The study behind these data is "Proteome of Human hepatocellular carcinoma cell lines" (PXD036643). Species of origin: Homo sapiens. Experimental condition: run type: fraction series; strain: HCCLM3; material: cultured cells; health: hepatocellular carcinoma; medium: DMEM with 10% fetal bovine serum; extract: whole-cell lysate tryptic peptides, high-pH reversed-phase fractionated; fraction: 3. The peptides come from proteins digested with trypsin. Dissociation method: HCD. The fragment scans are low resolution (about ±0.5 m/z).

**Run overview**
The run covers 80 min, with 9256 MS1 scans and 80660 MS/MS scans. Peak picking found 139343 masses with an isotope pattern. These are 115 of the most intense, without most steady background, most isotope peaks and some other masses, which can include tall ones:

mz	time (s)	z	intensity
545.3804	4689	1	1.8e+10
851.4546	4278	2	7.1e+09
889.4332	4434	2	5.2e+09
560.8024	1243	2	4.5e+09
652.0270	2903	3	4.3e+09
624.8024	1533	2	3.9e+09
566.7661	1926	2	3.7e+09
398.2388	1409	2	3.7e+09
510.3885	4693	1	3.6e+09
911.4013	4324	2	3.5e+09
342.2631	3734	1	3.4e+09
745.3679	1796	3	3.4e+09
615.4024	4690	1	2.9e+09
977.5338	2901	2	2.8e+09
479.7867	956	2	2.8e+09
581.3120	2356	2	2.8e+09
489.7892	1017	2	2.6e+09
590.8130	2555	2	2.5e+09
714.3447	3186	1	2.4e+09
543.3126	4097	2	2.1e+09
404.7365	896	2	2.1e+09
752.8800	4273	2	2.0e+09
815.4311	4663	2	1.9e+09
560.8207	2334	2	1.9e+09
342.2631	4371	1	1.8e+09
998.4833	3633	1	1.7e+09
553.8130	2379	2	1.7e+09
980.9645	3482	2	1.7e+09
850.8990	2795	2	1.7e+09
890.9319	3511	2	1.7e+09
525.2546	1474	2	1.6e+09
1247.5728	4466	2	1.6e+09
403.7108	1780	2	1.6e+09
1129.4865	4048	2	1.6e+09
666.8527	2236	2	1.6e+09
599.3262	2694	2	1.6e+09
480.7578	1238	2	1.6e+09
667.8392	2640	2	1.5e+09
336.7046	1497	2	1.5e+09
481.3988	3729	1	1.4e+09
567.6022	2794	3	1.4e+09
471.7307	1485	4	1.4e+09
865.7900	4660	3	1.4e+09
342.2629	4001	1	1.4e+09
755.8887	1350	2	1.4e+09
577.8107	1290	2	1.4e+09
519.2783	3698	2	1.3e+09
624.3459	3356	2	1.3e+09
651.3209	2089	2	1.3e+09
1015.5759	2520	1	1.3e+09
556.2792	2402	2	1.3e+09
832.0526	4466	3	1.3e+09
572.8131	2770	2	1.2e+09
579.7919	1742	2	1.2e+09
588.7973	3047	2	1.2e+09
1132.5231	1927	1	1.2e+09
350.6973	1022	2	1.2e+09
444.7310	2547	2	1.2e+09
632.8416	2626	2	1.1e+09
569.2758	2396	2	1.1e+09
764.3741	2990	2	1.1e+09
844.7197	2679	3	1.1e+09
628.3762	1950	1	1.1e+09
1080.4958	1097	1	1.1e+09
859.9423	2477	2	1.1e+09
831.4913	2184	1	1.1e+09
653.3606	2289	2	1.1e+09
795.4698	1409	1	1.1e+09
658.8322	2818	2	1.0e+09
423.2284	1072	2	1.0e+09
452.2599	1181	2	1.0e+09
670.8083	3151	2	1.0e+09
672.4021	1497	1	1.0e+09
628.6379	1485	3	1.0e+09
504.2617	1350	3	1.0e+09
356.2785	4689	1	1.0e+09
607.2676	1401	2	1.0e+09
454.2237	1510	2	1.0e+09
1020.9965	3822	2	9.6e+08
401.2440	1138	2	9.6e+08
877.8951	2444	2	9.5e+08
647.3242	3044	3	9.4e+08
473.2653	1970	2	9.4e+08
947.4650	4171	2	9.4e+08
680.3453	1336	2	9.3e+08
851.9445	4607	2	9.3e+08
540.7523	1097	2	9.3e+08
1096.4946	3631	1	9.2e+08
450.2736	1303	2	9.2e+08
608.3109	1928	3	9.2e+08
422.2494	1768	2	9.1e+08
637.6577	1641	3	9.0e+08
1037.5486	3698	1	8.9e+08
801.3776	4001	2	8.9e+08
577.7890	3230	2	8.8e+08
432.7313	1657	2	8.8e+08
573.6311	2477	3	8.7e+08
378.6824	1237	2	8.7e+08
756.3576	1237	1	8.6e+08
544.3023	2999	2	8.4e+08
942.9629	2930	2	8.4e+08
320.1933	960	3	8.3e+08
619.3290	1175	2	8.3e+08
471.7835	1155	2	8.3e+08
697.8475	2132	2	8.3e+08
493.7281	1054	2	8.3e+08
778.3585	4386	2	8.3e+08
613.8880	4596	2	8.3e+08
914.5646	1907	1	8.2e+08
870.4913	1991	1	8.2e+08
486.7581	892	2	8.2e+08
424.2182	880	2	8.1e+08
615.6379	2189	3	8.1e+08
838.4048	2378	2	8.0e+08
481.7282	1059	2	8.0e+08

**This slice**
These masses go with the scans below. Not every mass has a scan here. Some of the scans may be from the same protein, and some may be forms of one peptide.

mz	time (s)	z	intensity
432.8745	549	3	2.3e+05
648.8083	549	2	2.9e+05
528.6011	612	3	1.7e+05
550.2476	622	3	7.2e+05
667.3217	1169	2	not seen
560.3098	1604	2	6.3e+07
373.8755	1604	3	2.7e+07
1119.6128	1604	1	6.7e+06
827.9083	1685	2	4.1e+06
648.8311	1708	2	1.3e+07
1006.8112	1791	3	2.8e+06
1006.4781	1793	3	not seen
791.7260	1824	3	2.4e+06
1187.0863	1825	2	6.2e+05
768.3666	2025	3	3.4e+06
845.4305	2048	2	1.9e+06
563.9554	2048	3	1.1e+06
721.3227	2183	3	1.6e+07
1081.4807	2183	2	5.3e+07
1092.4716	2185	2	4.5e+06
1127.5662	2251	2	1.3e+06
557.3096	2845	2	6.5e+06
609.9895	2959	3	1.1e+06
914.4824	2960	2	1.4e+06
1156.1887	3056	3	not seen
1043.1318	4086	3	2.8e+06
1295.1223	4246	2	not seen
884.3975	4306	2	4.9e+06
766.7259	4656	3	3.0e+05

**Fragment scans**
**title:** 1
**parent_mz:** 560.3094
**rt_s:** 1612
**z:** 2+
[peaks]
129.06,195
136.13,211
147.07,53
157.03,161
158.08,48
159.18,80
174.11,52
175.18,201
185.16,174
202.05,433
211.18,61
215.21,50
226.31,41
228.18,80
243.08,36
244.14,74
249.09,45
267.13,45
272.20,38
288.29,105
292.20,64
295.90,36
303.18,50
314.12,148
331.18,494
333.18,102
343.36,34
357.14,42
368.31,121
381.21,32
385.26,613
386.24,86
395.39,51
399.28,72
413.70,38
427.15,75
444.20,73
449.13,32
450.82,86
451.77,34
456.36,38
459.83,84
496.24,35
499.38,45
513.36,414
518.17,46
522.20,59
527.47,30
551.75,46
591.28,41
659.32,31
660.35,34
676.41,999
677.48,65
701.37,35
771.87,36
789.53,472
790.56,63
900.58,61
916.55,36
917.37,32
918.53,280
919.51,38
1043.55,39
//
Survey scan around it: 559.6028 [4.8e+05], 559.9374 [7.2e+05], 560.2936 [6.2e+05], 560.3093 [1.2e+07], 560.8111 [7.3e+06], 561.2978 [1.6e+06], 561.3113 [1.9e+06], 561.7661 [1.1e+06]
Possible peptides:
1) SNELYKPLR (prob. 0.99)
From: Programmed cell death 6-interacting protein (PDCD6IP, Q8WUM4)
Fragment ions: 136.13 immonium Y, 157.03 y1-H2O, 174.11 a2, 175.18 y1, 185.16 b2-NH3, 202.05 b2, 288.29 y2, 303.18 a3, 314.12 b3-NH3, 331.18 b3, 368.31 b6^2 or y3-NH3, 385.26 y3, 386.24 y3 13C, 395.39 y6^2, 427.15 b4-NH3, 444.20 b4, 450.82 y7-H2O^2, 459.83 y7^2, 496.24 y4-NH3, 513.36 y4, 659.32 y5-NH3, 676.41 y5, 677.48 y5 13C, 789.53 y6, 790.56 y6 13C, 900.58 y7-H2O, 918.53 y7, 919.51 y7 13C

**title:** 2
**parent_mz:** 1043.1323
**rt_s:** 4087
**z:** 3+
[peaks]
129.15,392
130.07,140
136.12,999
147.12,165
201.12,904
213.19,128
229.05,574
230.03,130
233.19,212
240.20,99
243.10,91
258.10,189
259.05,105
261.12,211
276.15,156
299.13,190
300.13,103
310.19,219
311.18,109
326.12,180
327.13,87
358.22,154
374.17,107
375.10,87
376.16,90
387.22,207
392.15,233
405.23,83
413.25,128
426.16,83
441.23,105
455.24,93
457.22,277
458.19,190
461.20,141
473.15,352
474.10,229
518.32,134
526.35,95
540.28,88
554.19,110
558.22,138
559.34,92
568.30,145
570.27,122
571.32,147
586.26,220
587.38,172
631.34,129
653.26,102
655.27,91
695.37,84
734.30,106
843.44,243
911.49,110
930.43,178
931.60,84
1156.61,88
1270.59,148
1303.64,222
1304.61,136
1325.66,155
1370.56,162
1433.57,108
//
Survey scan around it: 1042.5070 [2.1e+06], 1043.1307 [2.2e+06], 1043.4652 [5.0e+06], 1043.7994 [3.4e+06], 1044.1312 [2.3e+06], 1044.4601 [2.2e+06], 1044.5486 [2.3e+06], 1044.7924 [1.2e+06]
Possible peptides:
1) DIYYNNMEEVC(+57.02)GGEKPYLSPDILEEK, carrying a sodium ion in place of a proton (+21.982 Da) at an undetermined site (prob. 0.40)
From: Atlastin-3 (ATL3, Q6DD88), if the peptide is right
Fragment ions: 129.15 y1-H2O, 136.12 immonium Y, 147.12 y1, 201.12 a2, 229.05 b2, 258.10 y2-H2O, 276.15 y2, 374.17 b3-H2O, 392.15 b3, 405.23 y3, 518.32 y4, 631.34 y5, 843.44 y7, 930.43 y8, 931.60 y8 13C, 1303.64 y11, 1304.61 y11 13C

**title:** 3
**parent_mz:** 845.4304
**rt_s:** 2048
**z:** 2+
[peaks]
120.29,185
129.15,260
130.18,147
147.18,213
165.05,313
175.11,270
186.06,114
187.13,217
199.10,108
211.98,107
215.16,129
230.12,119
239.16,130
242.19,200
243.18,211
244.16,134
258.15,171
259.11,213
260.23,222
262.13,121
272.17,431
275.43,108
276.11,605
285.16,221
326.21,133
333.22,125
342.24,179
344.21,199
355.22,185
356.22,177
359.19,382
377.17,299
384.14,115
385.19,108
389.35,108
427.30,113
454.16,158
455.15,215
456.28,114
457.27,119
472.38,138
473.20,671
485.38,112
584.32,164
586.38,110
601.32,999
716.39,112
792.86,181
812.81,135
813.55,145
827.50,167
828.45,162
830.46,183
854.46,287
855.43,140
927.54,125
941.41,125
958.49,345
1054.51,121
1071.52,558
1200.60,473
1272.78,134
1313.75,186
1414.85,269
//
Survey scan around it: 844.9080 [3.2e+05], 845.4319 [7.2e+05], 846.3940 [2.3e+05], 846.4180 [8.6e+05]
Possible peptides:
1) FQTIELQNDKPNSR (prob. 0.99)
From: Serine/threonine-protein phosphatase 2A regulatory subunit B'' subunit alpha (PPP2R3A, Q06190)
Fragment ions: 175.11 y1, 258.15 b2-H2O, 259.11 b2-NH3, 262.13 y2, 276.11 b2, 359.19 b3-H2O, 377.17 b3, 473.20 y4, 584.32 y5-NH3, 601.32 y5, 716.39 y6, 830.46 y7, 941.41 y8-NH3, 958.49 y8, 1054.51 y9-NH3, 1071.52 y9, 1200.60 y10, 1313.75 y11, 1414.85 y12

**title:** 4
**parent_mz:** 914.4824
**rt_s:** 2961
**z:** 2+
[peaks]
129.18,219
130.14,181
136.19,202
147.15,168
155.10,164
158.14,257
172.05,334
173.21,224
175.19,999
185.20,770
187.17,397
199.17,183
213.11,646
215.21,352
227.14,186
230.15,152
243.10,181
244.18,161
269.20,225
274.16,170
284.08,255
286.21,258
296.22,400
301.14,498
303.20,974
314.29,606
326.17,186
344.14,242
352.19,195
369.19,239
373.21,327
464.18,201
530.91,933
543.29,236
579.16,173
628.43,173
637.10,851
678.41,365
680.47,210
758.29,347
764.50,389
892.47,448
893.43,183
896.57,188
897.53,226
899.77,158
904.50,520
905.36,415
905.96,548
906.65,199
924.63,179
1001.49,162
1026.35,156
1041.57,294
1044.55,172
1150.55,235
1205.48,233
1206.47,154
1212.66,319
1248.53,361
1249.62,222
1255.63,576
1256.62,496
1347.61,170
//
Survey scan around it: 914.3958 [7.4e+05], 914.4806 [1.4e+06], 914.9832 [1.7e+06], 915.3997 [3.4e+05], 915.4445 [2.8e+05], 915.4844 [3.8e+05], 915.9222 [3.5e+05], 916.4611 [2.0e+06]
Possible peptides:
1) VITLEPDRPEVFEQR (prob. 0.99)
From: Tetratricopeptide repeat protein 13 (TTC13, Q8NBP0)
Fragment ions: 158.14 y1-NH3, 175.19 y1, 185.20 a2, 213.11 b2, 286.21 a3 or y2-NH3, 296.22 b3-H2O, 303.20 y2, 314.29 b3, 530.91 y8^2, 637.10 y10^2, 678.41 y5, 896.57 a8, 904.50 y7, 924.63 b8, 1150.55 b10

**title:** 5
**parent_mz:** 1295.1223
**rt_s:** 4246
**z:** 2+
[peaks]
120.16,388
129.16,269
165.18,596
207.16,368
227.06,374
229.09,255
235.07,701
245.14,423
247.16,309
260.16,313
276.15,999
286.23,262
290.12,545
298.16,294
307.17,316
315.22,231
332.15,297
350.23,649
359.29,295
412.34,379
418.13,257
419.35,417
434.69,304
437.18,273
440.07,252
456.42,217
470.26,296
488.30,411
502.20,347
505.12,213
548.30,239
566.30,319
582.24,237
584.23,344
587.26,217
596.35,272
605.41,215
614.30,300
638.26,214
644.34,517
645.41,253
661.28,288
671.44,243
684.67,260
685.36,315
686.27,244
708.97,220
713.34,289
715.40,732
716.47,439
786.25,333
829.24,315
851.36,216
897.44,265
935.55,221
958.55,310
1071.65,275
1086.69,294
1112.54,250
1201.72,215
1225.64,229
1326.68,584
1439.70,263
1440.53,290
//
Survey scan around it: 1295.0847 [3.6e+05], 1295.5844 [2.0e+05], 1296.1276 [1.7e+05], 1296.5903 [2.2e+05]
Possible peptides:
1) AAFQPEANPSHLTLNTALVESEDL with a sodium ion in place of a proton (+21.982 Da) (unlocalised) (prob. 0.90)
From: Palladin (PALLD, Q8WX93)
Fragment ions: 120.16 immonium F, 229.09 y2-H2O, 247.16 y2, 290.12 b3, 418.13 b4, 596.35 y5-H2O, 614.30 y5, 644.34 b6, 645.41 b6 13C, 713.34 y6, 715.40 b7, 716.47 b7 13C, 897.44 y8, 1086.69 y20^2, 1112.54 y10, 1225.64 y11, 1326.68 y12, 1439.70 y13, 1440.53 y13 13C

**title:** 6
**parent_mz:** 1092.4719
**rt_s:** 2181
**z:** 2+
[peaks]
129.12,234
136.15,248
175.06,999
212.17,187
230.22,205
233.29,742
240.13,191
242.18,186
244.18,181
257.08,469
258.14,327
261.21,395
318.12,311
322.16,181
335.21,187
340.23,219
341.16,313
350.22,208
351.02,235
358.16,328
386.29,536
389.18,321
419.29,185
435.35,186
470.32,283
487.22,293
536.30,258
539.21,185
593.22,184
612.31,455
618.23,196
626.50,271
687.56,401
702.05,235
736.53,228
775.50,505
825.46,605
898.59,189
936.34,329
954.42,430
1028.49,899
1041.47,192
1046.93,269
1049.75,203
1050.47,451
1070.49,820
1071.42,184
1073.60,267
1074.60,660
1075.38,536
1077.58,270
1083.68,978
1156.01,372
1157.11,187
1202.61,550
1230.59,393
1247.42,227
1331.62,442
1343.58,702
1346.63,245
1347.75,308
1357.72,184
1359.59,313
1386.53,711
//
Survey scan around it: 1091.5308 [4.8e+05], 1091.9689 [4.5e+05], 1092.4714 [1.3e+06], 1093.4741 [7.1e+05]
Possible peptides:
1) FIQQTYPSGGEEQAQYC(+57.02)R and a sodium ion in place of a proton (+21.982 Da), position not fixed by the fragments (prob. 0.90)
From: Programmed cell death 6-interacting protein (PDCD6IP, Q8WUM4)
Fragment ions: 136.15 immonium Y, 175.06 y1, 233.29 a2, 244.18 b2-NH3, 261.21 b2, 335.21 y2, 389.18 b3, 618.23 b5, 626.50 y4, 825.46 y6, 898.59 y15^2, 954.42 y7, 1083.68 p-H2O^2, 1230.59 b11, 1359.59 b12

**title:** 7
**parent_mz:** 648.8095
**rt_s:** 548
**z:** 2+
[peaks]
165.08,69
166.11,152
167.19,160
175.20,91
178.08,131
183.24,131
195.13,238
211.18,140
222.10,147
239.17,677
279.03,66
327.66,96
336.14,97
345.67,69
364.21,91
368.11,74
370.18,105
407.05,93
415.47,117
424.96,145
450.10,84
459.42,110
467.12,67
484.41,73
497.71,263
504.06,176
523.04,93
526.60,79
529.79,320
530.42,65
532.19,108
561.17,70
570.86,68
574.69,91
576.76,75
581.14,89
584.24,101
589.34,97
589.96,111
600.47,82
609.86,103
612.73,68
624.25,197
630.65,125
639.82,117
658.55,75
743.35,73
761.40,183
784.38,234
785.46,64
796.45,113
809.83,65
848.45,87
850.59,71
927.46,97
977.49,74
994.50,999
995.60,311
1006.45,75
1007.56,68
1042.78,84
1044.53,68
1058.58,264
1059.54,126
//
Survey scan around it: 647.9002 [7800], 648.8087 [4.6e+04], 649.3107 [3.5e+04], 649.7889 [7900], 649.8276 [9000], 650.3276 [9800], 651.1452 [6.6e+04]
Possible peptides:
1) THPLSHSSM(+15.99)QR (prob. 0.99)
From: Protein Jade-3 (JADE3, Q92613)
Fragment ions: 175.20 y1, 211.18 a2, 239.17 b2, 336.14 b3, 424.96 y7^2, 529.79 y9^2, 624.25 y5, 639.82 p-H2O^2, 743.35 y6-H2O, 761.40 y6, 848.45 y7, 977.49 b9-NH3, 994.50 b9, 995.60 b9 13C, 1058.58 y9, 1059.54 y9 13C

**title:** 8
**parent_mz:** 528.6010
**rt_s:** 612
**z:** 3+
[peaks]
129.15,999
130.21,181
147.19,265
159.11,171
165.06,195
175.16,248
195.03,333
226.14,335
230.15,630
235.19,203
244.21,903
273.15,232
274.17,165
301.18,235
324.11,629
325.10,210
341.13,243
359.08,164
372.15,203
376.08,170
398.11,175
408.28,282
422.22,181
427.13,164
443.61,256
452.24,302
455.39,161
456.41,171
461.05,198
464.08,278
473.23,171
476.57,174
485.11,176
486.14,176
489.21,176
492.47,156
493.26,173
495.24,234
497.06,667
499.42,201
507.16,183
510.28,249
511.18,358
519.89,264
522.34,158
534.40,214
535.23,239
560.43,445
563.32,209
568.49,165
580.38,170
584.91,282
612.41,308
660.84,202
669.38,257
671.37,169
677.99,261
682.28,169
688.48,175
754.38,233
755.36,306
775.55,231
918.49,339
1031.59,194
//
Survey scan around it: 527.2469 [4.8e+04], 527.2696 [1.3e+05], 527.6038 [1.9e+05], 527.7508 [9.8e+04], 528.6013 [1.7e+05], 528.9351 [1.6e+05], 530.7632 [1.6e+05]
Possible peptides:
1) TQWHQQSQSTKPK (prob. 0.99)
From: Palladin (PALLD, Q8WX93)
Fragment ions: 129.15 y1-H2O, 147.19 y1, 159.11 immonium W, 226.14 y2-H2O, 230.15 b2, 244.21 y2, 372.15 y3, 452.24 y8^2, 455.39 y4-H2O, 456.41 y4-NH3, 473.23 y4, 495.24 y12^3, 535.23 b4-H2O, 560.43 y5, 584.91 y10^2, 677.99 y11^2, 688.48 y6, 775.55 y7, 1031.59 y9

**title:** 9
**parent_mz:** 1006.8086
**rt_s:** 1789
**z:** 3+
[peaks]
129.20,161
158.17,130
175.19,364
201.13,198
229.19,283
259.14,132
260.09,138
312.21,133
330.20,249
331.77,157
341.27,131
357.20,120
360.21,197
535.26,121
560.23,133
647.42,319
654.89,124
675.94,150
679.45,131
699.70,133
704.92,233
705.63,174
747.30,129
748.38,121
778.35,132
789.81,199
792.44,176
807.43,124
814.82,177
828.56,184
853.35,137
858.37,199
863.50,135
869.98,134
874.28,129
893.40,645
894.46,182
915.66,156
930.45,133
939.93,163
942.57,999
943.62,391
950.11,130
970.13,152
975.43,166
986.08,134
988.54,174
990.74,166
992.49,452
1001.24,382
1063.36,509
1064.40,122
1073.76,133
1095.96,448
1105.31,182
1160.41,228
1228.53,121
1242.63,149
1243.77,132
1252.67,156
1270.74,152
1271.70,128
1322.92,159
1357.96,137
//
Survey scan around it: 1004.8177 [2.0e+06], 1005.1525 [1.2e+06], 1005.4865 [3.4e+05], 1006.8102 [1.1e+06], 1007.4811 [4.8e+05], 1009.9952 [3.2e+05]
Possible peptides:
1) VETVNREPLTMHSDREDDTASVSTATR at M+1 (prob. 0.60)
2) VETVN(+0.98)REPLTMHSDREDDTASVSTATR (prob. 0.05)
From: Kin of IRRE-like protein 1 (KIRREL1, Q96J84), if the peptide is right
Fragment ions (best match): 158.17 y1-NH3, 175.19 y1, 201.13 a2, 229.19 b2, 259.14 y2-NH3, 312.21 b3-H2O, 330.20 b3, 535.26 y5, 792.44 y8, 828.56 b7, 893.40 y9, 894.46 y9 13C, 939.93 y17^2, 990.74 y18^2, 1063.36 b18^2, 1095.96 y20^2, 1160.41 y21^2, 1252.67 y12 or b11-H2O, 1270.74 b11, 1271.70 b11 13C

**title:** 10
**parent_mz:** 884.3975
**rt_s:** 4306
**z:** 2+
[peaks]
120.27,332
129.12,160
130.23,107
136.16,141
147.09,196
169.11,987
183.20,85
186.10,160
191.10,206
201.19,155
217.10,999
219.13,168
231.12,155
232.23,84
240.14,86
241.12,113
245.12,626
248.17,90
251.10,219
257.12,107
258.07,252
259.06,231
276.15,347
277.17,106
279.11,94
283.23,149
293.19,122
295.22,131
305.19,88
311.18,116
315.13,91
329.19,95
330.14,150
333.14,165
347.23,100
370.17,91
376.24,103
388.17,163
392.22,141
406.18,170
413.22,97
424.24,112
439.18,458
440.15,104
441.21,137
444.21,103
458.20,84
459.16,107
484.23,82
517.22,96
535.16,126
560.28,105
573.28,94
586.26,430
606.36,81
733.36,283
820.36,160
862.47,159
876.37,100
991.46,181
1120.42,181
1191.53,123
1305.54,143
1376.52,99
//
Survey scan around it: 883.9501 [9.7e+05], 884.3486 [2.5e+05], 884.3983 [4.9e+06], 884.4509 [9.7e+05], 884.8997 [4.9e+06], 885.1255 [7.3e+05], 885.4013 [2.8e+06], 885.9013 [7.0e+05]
Possible peptides:
1) LMFANAEEEFFYEK (prob. 0.99)
From: BRCA2 and CDKN1A-interacting protein (BCCIP, Q9P287)
Fragment ions: 120.27 immonium F, 129.12 y1-H2O, 136.16 immonium Y, 147.09 y1, 217.10 a2, 245.12 b2, 276.15 y2, 392.22 b3, 439.18 y3, 440.15 y3 13C, 560.28 b5-NH3, 586.26 y4, 733.36 y5, 862.47 y6, 991.46 y7, 1120.42 y8, 1191.53 y9, 1305.54 y10, 1376.52 y11

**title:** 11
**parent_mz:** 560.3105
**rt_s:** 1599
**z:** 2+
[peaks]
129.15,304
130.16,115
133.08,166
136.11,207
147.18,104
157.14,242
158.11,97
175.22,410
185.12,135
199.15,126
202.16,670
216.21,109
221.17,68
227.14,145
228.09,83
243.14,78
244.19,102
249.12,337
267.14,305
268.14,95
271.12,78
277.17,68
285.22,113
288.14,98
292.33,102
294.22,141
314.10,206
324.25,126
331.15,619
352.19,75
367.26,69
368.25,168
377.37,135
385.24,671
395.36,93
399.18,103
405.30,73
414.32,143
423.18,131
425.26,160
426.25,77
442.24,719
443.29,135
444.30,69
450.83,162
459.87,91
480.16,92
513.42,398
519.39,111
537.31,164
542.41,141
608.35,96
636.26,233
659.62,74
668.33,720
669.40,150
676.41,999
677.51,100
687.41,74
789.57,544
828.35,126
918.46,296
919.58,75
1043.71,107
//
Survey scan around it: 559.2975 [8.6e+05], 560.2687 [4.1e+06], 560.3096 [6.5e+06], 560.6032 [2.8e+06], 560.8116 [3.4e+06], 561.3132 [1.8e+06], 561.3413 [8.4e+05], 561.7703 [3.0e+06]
Same precursor as scan 1 and at about the same time. The peaks in common include that scan's y2, y3, y4, y5, y6, y6^2, y7 and y7^2.
Possible peptides:
1) SNELYKPLR (prob. 0.99)
From: Programmed cell death 6-interacting protein (PDCD6IP, Q8WUM4)
Fragment ions: 136.11 immonium Y, 157.14 y1-H2O, 175.22 y1, 185.12 b2-NH3, 202.16 b2, 271.12 y2-NH3, 288.14 y2, 314.10 b3-NH3, 331.15 b3, 367.26 y3-H2O, 368.25 y3-NH3 or b6^2, 385.24 y3, 395.36 y6^2, 459.87 y7^2, 513.42 y4, 676.41 y5, 677.51 y5 13C, 789.57 y6, 918.46 y7, 919.58 y7 13C

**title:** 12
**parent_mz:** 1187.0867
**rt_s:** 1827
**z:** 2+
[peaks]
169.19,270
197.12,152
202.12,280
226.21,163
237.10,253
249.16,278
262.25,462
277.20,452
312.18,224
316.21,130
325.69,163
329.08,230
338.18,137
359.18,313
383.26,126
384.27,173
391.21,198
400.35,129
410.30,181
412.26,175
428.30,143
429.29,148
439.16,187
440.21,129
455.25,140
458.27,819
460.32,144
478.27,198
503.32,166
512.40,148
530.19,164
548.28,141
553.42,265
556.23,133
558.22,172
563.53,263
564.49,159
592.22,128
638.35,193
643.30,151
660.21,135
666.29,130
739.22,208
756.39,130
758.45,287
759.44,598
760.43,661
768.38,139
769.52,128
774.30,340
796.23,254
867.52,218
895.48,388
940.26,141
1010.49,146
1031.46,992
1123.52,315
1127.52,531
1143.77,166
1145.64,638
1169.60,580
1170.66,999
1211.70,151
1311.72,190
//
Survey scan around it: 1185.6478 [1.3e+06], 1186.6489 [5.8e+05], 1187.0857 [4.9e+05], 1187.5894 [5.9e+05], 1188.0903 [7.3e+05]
Possible peptides:
1) FENSNIGTAGASDVHVTSKPVDK (prob. 0.90)
From: A-kinase anchor protein 13 (AKAP13, Q12802)
Fragment ions: 249.16 a2, 262.25 y2, 277.20 b2, 391.21 b3, 458.27 y4, 460.32 b4-H2O, 478.27 b4, 592.22 b5, 756.39 y7-H2O or y15^2, 774.30 y7, 1010.49 y9, 1311.72 y12

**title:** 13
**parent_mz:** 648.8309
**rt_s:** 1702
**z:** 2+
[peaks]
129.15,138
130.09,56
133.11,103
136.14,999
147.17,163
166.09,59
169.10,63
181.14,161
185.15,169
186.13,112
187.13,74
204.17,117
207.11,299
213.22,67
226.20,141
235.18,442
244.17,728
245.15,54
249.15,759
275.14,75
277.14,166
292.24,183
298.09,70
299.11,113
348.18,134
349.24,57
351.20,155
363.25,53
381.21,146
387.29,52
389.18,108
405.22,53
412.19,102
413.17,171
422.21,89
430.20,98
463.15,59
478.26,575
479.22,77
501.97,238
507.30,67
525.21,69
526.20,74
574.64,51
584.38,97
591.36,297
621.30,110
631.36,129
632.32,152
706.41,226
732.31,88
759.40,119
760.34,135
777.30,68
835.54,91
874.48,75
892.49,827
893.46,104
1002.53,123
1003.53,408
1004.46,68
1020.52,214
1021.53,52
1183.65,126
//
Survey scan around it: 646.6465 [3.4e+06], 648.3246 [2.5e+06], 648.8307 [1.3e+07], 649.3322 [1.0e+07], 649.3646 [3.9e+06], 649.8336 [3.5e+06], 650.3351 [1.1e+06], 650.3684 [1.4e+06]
Possible peptides:
1) IYQGEDLPHPK (prob. 0.99)
From: Atlastin-3 (ATL3, Q6DD88)
Fragment ions: 129.15 y1-H2O, 136.14 immonium Y, 147.17 y1, 226.20 y2-H2O, 244.17 y2, 249.15 a2, 277.14 b2, 363.25 y3-H2O, 381.21 y3, 387.29 b3-H2O, 405.22 b3, 478.26 y4, 479.22 y4 13C, 591.36 y5, 706.41 y6, 835.54 y7, 874.48 y8-H2O, 892.49 y8, 893.46 y8 13C, 1002.53 y9-H2O, 1003.53 y9-NH3, 1004.46 y9-NH3 13C, 1020.52 y9, 1021.53 y9 13C, 1183.65 y10

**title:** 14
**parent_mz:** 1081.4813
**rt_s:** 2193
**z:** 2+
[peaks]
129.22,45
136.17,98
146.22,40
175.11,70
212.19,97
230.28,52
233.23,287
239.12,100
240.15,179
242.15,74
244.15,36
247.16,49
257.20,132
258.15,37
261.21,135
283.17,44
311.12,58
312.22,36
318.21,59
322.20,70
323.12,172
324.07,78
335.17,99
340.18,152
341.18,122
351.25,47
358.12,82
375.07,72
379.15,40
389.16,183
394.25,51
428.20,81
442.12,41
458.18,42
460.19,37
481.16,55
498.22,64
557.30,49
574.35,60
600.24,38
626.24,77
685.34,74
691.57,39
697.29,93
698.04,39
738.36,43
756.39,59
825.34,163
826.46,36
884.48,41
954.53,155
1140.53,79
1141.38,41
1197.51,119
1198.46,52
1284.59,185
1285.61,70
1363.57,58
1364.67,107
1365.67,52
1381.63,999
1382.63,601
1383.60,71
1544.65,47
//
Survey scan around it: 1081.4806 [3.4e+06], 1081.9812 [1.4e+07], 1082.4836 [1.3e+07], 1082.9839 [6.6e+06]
Relative to scan 6, this peptide measures about 21.98 Da lighter. The peaks in common include scan 6's b2, b3, y1, y2, y4, y6 and y7.
Possible peptides:
1) FIQQTYPSGGEEQAQYC(+57.02)R (prob. 0.99)
From: Programmed cell death 6-interacting protein (PDCD6IP, Q8WUM4)
Fragment ions: 136.17 immonium Y, 175.11 y1, 233.23 a2, 244.15 b2-NH3, 261.21 b2, 318.21 y2-NH3, 335.17 y2, 389.16 b3, 481.16 y3-NH3, 498.22 y3, 600.24 b5-H2O, 626.24 y4, 697.29 y5, 825.34 y6, 826.46 y6 13C, 954.53 y7, 1140.53 y9, 1141.38 y9 13C, 1197.51 y10, 1198.46 y10 13C, 1284.59 y11, 1285.61 y11 13C, 1363.57 y12-H2O, 1364.67 y12-NH3, 1365.67 y12-NH3 13C, 1381.63 y12, 1382.63 y12 13C, 1544.65 y13

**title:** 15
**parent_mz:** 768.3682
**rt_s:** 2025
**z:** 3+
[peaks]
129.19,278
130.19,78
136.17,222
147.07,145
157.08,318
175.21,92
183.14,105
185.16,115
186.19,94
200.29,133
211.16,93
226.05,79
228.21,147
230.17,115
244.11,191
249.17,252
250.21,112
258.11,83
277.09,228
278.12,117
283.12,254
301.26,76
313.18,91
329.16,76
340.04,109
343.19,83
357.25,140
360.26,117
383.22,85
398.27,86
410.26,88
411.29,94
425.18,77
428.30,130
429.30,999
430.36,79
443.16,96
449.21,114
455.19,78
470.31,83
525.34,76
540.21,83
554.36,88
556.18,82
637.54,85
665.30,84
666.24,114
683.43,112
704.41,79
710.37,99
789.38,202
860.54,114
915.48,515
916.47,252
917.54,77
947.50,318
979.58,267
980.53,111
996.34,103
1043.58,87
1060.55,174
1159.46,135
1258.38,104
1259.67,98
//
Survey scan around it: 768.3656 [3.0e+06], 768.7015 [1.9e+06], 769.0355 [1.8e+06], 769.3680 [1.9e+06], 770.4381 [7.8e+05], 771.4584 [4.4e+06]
Possible peptides:
1) ALQENDNVC(+57.02)AQLSAGSTDPGKK (prob. 0.99)
From: CCR4-NOT transcription complex subunit 10 (CNOT10, Q9H9A5)
Fragment ions: 147.07 y1, 157.08 a2, 185.16 b2, 313.18 b3, 411.29 y4-H2O, 425.18 b4-NH3, 429.30 y4, 430.36 y4 13C, 556.18 b5, 710.37 y14^2, 789.38 y8, 860.54 y9, 947.50 y10, 1043.58 y11-NH3, 1060.55 y11, 1259.67 y13

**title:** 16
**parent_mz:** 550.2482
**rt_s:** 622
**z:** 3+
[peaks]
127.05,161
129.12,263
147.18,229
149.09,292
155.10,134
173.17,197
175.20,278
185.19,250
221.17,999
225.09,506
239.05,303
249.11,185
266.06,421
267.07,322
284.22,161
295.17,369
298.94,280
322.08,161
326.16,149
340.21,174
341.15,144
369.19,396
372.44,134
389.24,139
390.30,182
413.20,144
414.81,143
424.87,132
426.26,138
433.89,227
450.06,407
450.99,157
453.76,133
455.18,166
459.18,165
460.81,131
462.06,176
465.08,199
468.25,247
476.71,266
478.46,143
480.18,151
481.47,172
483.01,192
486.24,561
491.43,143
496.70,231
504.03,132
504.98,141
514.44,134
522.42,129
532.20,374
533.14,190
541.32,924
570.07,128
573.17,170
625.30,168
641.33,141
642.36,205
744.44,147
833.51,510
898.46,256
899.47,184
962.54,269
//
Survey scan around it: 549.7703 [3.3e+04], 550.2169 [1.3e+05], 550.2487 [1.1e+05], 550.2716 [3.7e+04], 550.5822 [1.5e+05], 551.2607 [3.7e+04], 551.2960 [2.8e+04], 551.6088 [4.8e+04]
Possible peptides:
1) AMHQVTDSHTPC(+57.02)HK (prob. 0.99)
From: Unconventional prefoldin RPB5 interactor 1 (URI1, O94763)
Fragment ions: 129.12 y1-H2O, 147.18 y1, 175.20 a2, 185.19 b2-H2O, 284.22 y2, 340.21 b3, 426.26 y3-H2O, 433.89 y7^2, 468.25 b4, 491.43 y8^2, 541.32 y4, 625.30 y5-NH3, 642.36 y5

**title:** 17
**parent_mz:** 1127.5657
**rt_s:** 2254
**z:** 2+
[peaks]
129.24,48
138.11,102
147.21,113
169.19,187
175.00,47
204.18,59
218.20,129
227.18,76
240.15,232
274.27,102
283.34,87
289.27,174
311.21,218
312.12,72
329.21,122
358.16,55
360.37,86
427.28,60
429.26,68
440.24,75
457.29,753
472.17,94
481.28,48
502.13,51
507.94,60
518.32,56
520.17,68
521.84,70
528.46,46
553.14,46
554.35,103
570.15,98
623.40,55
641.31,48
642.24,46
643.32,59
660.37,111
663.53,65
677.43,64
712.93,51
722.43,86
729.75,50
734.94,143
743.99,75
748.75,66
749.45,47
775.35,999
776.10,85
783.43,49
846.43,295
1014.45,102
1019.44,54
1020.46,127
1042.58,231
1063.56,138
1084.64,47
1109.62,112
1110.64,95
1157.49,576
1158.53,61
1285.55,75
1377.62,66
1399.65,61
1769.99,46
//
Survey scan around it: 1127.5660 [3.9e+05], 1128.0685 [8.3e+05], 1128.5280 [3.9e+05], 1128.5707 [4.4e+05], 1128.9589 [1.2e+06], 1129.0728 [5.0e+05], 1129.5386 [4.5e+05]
Possible peptides:
1) SREESADAPVDQNSVVIPAAAK (prob. 0.99)
From: A-kinase anchor protein 13 (AKAP13, Q12802)
Fragment ions: 129.24 y1-H2O, 147.21 y1, 218.20 y2, 227.18 b2-NH3, 289.27 y3, 360.37 y4, 440.24 y5-NH3, 457.29 y5, 502.13 b4, 643.32 b6-NH3, 660.37 b6, 734.94 b14-H2O^2, 743.99 b14^2, 775.35 b7, 846.43 b8, 1014.45 a10, 1042.58 b10, 1157.49 b11, 1158.53 b11 13C, 1285.55 b12, 1399.65 b13, 1769.99 a17

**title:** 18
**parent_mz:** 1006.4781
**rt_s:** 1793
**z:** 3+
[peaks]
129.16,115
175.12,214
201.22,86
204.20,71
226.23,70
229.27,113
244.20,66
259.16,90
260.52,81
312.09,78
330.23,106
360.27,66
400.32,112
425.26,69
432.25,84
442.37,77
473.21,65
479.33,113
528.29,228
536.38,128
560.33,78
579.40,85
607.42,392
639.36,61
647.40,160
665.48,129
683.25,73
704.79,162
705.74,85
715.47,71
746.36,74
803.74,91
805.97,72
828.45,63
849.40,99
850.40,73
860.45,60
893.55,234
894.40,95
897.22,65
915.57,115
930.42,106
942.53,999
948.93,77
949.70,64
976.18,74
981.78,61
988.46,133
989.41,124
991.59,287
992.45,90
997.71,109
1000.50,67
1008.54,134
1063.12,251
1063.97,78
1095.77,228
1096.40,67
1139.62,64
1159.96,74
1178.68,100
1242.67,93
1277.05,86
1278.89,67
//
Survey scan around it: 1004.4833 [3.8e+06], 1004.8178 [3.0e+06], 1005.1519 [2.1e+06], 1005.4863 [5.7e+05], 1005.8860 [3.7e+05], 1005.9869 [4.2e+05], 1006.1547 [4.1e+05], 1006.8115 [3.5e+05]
Possible peptides:
1) VETVNREPLTMHSDREDDTASVSTATR (prob. 0.90)
From: Kin of IRRE-like protein 1 (KIRREL1, Q96J84)
Fragment ions: 175.12 y1, 201.22 a2, 229.27 b2, 259.16 y2-NH3, 330.23 b3, 704.79 y13^2 or b12^2, 828.45 b7, 893.55 y9, 894.40 y9 13C, 942.53 b26-H2O^3, 991.59 y10-NH3, 992.45 y10-NH3 13C, 1000.50 p-H2O^3, 1008.54 y10, 1063.12 b18^2, 1095.77 y20^2, 1139.62 b10, 1159.96 y21^2

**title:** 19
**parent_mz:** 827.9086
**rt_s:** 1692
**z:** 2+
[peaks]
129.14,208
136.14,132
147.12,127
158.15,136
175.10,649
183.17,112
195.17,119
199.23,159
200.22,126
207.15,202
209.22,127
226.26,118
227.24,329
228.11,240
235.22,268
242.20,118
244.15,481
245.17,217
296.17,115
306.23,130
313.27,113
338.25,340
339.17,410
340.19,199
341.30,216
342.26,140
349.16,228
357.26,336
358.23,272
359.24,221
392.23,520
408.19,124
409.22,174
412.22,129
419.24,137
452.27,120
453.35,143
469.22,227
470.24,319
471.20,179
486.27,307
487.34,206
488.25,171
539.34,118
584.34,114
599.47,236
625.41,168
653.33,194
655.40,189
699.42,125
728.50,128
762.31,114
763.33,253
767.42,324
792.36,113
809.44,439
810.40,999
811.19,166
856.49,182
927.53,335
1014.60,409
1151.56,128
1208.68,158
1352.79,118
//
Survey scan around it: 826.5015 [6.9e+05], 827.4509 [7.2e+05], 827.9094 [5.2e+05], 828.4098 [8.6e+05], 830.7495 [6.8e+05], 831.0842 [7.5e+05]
Possible peptides:
1) NSTGSGHSAQELPTIR (prob. 0.99)
From: Unconventional prefoldin RPB5 interactor 1 (URI1, O94763)
Fragment ions: 158.15 y1-NH3, 175.10 y1, 419.24 a5, 486.27 y4, 599.47 y5, 728.50 y6, 856.49 y7, 927.53 y8, 1014.60 y9, 1151.56 y10 or b12-H2O, 1208.68 y11, 1352.79 y13

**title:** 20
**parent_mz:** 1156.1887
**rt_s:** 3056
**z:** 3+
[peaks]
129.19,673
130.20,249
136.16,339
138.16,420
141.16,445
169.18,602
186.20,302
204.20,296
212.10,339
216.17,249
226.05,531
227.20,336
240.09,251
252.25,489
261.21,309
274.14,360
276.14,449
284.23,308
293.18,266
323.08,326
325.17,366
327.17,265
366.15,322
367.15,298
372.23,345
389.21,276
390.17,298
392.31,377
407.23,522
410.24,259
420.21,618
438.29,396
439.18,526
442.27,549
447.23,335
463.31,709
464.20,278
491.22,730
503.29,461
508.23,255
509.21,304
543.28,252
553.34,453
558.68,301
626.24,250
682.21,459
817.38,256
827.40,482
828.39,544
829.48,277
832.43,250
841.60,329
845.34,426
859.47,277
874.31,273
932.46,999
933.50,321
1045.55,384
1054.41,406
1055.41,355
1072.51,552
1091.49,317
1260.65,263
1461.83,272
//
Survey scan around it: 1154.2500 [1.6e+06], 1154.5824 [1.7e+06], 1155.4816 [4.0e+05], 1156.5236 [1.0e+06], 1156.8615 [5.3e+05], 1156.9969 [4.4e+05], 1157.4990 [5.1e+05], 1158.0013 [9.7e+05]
Possible peptides:
1) GPASDYGPEPTPPGPAAPAGTDTTSQLSYENYEK at M+1 (prob. 0.90)
From: Kin of IRRE-like protein 1 (KIRREL1, Q96J84)
Fragment ions: 136.16 immonium Y, 226.05 b3, 276.14 y2, 410.24 b5-H2O, 439.18 y3, 553.34 y4, 682.21 y5, 845.34 y6, 874.31 b9, 932.46 y7, 933.50 y7 13C, 1045.55 y8, 1260.65 y10

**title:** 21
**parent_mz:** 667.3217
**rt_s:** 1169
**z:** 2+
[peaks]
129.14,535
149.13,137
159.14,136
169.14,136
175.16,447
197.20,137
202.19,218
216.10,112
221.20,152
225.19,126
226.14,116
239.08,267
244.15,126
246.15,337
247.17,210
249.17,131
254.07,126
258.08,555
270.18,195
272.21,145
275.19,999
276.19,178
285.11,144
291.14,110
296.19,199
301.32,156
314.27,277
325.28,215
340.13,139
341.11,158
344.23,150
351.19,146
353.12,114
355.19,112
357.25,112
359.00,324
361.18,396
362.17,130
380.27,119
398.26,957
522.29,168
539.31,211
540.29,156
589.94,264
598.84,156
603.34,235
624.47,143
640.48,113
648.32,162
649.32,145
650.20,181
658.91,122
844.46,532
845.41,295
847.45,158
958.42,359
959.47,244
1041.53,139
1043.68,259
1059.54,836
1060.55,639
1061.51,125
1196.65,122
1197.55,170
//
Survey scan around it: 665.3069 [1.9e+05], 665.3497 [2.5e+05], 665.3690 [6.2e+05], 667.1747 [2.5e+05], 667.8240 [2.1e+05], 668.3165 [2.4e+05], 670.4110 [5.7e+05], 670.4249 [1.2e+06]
Possible peptides:
1) HHTNPVGTEWR (prob. 0.99)
From: S-adenosyl-L-methionine-dependent tRNA 4-demethylwyosine synthase TYW1 (TYW1, Q9NV66)
Fragment ions: 159.14 immonium W, 175.16 y1, 275.19 b2, 344.23 y2-NH3, 361.18 y2, 362.17 y2 13C, 598.84 y10^2, 648.32 y5, 844.46 y7, 845.41 y7 13C, 958.42 y8, 959.47 y8 13C, 1041.53 y9-H2O, 1059.54 y9, 1060.55 y9 13C, 1196.65 y10

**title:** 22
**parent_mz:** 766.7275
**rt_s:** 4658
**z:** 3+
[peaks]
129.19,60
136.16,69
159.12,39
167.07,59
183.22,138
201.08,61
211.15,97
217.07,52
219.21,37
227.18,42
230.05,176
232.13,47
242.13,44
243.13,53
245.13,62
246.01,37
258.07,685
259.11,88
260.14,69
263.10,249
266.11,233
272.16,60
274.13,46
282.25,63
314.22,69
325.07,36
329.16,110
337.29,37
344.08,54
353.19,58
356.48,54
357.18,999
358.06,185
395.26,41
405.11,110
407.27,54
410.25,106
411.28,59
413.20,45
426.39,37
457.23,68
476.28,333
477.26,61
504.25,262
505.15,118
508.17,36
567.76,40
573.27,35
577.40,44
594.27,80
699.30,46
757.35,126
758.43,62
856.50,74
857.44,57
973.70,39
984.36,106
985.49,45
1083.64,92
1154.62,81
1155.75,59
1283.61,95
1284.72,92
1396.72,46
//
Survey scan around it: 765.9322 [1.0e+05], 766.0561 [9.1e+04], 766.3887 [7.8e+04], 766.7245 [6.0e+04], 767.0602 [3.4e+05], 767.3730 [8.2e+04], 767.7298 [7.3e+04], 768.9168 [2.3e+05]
Possible peptides:
1) PLAAFEC(+57.02)LIEAVQVYHANPR (prob. 0.99)
From: CCR4-NOT transcription complex subunit 10 (CNOT10, Q9H9A5)
Fragment ions: 136.16 immonium Y, 183.22 a2, 211.15 b2, 272.16 y2, 282.25 b3, 353.19 b4, 457.23 y4, 504.25 y13^3, 594.27 y5, 757.35 y6, 758.43 y6 13C, 856.50 y7, 973.70 y16^2, 984.36 y8, 985.49 y8 13C, 1083.64 y9, 1154.62 y10, 1155.75 y10 13C, 1283.61 y11, 1284.72 y11 13C, 1396.72 y12

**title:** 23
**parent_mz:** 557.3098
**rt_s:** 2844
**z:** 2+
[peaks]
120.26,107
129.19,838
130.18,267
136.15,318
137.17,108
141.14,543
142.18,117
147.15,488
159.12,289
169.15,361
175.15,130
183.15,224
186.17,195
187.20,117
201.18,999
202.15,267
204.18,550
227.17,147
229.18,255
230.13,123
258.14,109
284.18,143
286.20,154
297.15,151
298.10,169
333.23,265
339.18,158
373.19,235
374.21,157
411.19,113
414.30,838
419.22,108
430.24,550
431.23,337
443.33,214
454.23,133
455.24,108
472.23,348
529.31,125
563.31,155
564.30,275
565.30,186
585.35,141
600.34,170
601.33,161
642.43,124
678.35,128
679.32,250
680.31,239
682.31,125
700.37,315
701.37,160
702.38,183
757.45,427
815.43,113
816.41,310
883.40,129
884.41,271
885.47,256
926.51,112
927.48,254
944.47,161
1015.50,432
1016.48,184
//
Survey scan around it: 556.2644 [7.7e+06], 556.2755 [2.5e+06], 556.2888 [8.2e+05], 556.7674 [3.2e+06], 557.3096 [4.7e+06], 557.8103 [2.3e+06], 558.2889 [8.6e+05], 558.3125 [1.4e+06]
Possible peptides:
1) DLKDLDPIGK (prob. 0.99)
From: Programmed cell death 6-interacting protein (PDCD6IP, Q8WUM4)
Fragment ions: 129.19 y1-H2O, 147.15 y1, 186.17 y2-H2O, 201.18 a2, 204.18 y2, 229.18 b2, 339.18 b3-H2O, 414.30 y4, 443.33 y8^2, 454.23 b4-H2O, 472.23 b4, 529.31 y5, 585.35 b5, 642.43 y6, 682.31 b6-H2O, 700.37 b6, 701.37 b6 13C, 757.45 y7

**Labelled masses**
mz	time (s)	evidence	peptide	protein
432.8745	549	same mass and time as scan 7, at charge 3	THPLSHSSM(+15.99)QR	JADE3
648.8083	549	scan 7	THPLSHSSM(+15.99)QR	JADE3
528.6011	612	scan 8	TQWHQQSQSTKPK	PALLD
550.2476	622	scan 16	AMHQVTDSHTPC(+57.02)HK	URI1
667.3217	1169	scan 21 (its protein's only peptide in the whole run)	HHTNPVGTEWR	TYW1 (rests on one peptide)
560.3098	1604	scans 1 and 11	SNELYKPLR	PDCD6IP
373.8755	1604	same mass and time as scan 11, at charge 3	SNELYKPLR	PDCD6IP
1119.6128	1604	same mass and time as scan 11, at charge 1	SNELYKPLR	PDCD6IP
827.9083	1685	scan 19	NSTGSGHSAQELPTIR	URI1
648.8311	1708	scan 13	IYQGEDLPHPK	ATL3
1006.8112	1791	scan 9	VETVNREPLTMHSDREDDTASVSTATR at M+1 (uncertain)	KIRREL1, if the peptide is right
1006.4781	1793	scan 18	VETVNREPLTMHSDREDDTASVSTATR	KIRREL1
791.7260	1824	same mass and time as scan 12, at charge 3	FENSNIGTAGASDVHVTSKPVDK	AKAP13
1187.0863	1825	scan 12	FENSNIGTAGASDVHVTSKPVDK	AKAP13
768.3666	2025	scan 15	ALQENDNVC(+57.02)AQLSAGSTDPGKK	CNOT10
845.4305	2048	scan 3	FQTIELQNDKPNSR	PPP2R3A
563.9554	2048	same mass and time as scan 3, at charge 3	FQTIELQNDKPNSR	PPP2R3A
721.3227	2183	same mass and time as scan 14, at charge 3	FIQQTYPSGGEEQAQYC(+57.02)R	PDCD6IP
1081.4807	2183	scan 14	FIQQTYPSGGEEQAQYC(+57.02)R	PDCD6IP
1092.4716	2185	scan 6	FIQQTYPSGGEEQAQYC(+57.02)R + a sodium ion in place of a proton (+21.982 Da) (site open)	PDCD6IP
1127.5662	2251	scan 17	SREESADAPVDQNSVVIPAAAK	AKAP13
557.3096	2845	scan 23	DLKDLDPIGK	PDCD6IP
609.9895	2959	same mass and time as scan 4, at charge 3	VITLEPDRPEVFEQR	TTC13
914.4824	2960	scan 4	VITLEPDRPEVFEQR	TTC13
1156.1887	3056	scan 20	GPASDYGPEPTPPGPAAPAGTDTTSQLSYENYEK at M+1	KIRREL1
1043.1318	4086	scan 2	DIYYNNMEEVC(+57.02)GGEKPYLSPDILEEK and a sodium ion in place of a proton (+21.982 Da), position not fixed by the fragments (only a guess)	ATL3, if the peptide is right
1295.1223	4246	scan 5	AAFQPEANPSHLTLNTALVESEDL with a sodium ion in place of a proton (+21.982 Da) (unlocalised)	PALLD
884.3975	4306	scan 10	LMFANAEEEFFYEK	BCCIP
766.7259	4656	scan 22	PLAAFEC(+57.02)LIEAVQVYHANPR	CNOT10

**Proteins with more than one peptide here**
- Scans 1, 6, 11, 14 and 23: 3 peptides of Programmed cell death 6-interacting protein (PDCD6IP, Q8WUM4). These scans cover residues 24-41, 325-334 and 481-489 of its 868 residues.
- Scans 5 and 8: 2 peptides of Palladin (PALLD, Q8WX93). These scans cover residues 1327-1339 and 1360-1383 of its 1383 residues.
- Scans 12 and 17: 2 peptides of A-kinase anchor protein 13 (AKAP13, Q12802). These scans cover residues 508-530 and 573-594 of its 2813 residues.
- Scans 15 and 22: 2 peptides of CCR4-NOT transcription complex subunit 10 (CNOT10, Q9H9A5). These scans cover residues 319-340 and 371-390 of its 744 residues.
- Scans 16 and 19: 2 peptides of Unconventional prefoldin RPB5 interactor 1 (URI1, O94763). These scans cover residues 257-270 and 371-386 of its 535 residues.
- Scans 18 and 20: 2 peptides of Kin of IRRE-like protein 1 (KIRREL1, Q96J84). These scans cover residues 540-566 and 656-689 of its 757 residues. Scan 9 may belong here too.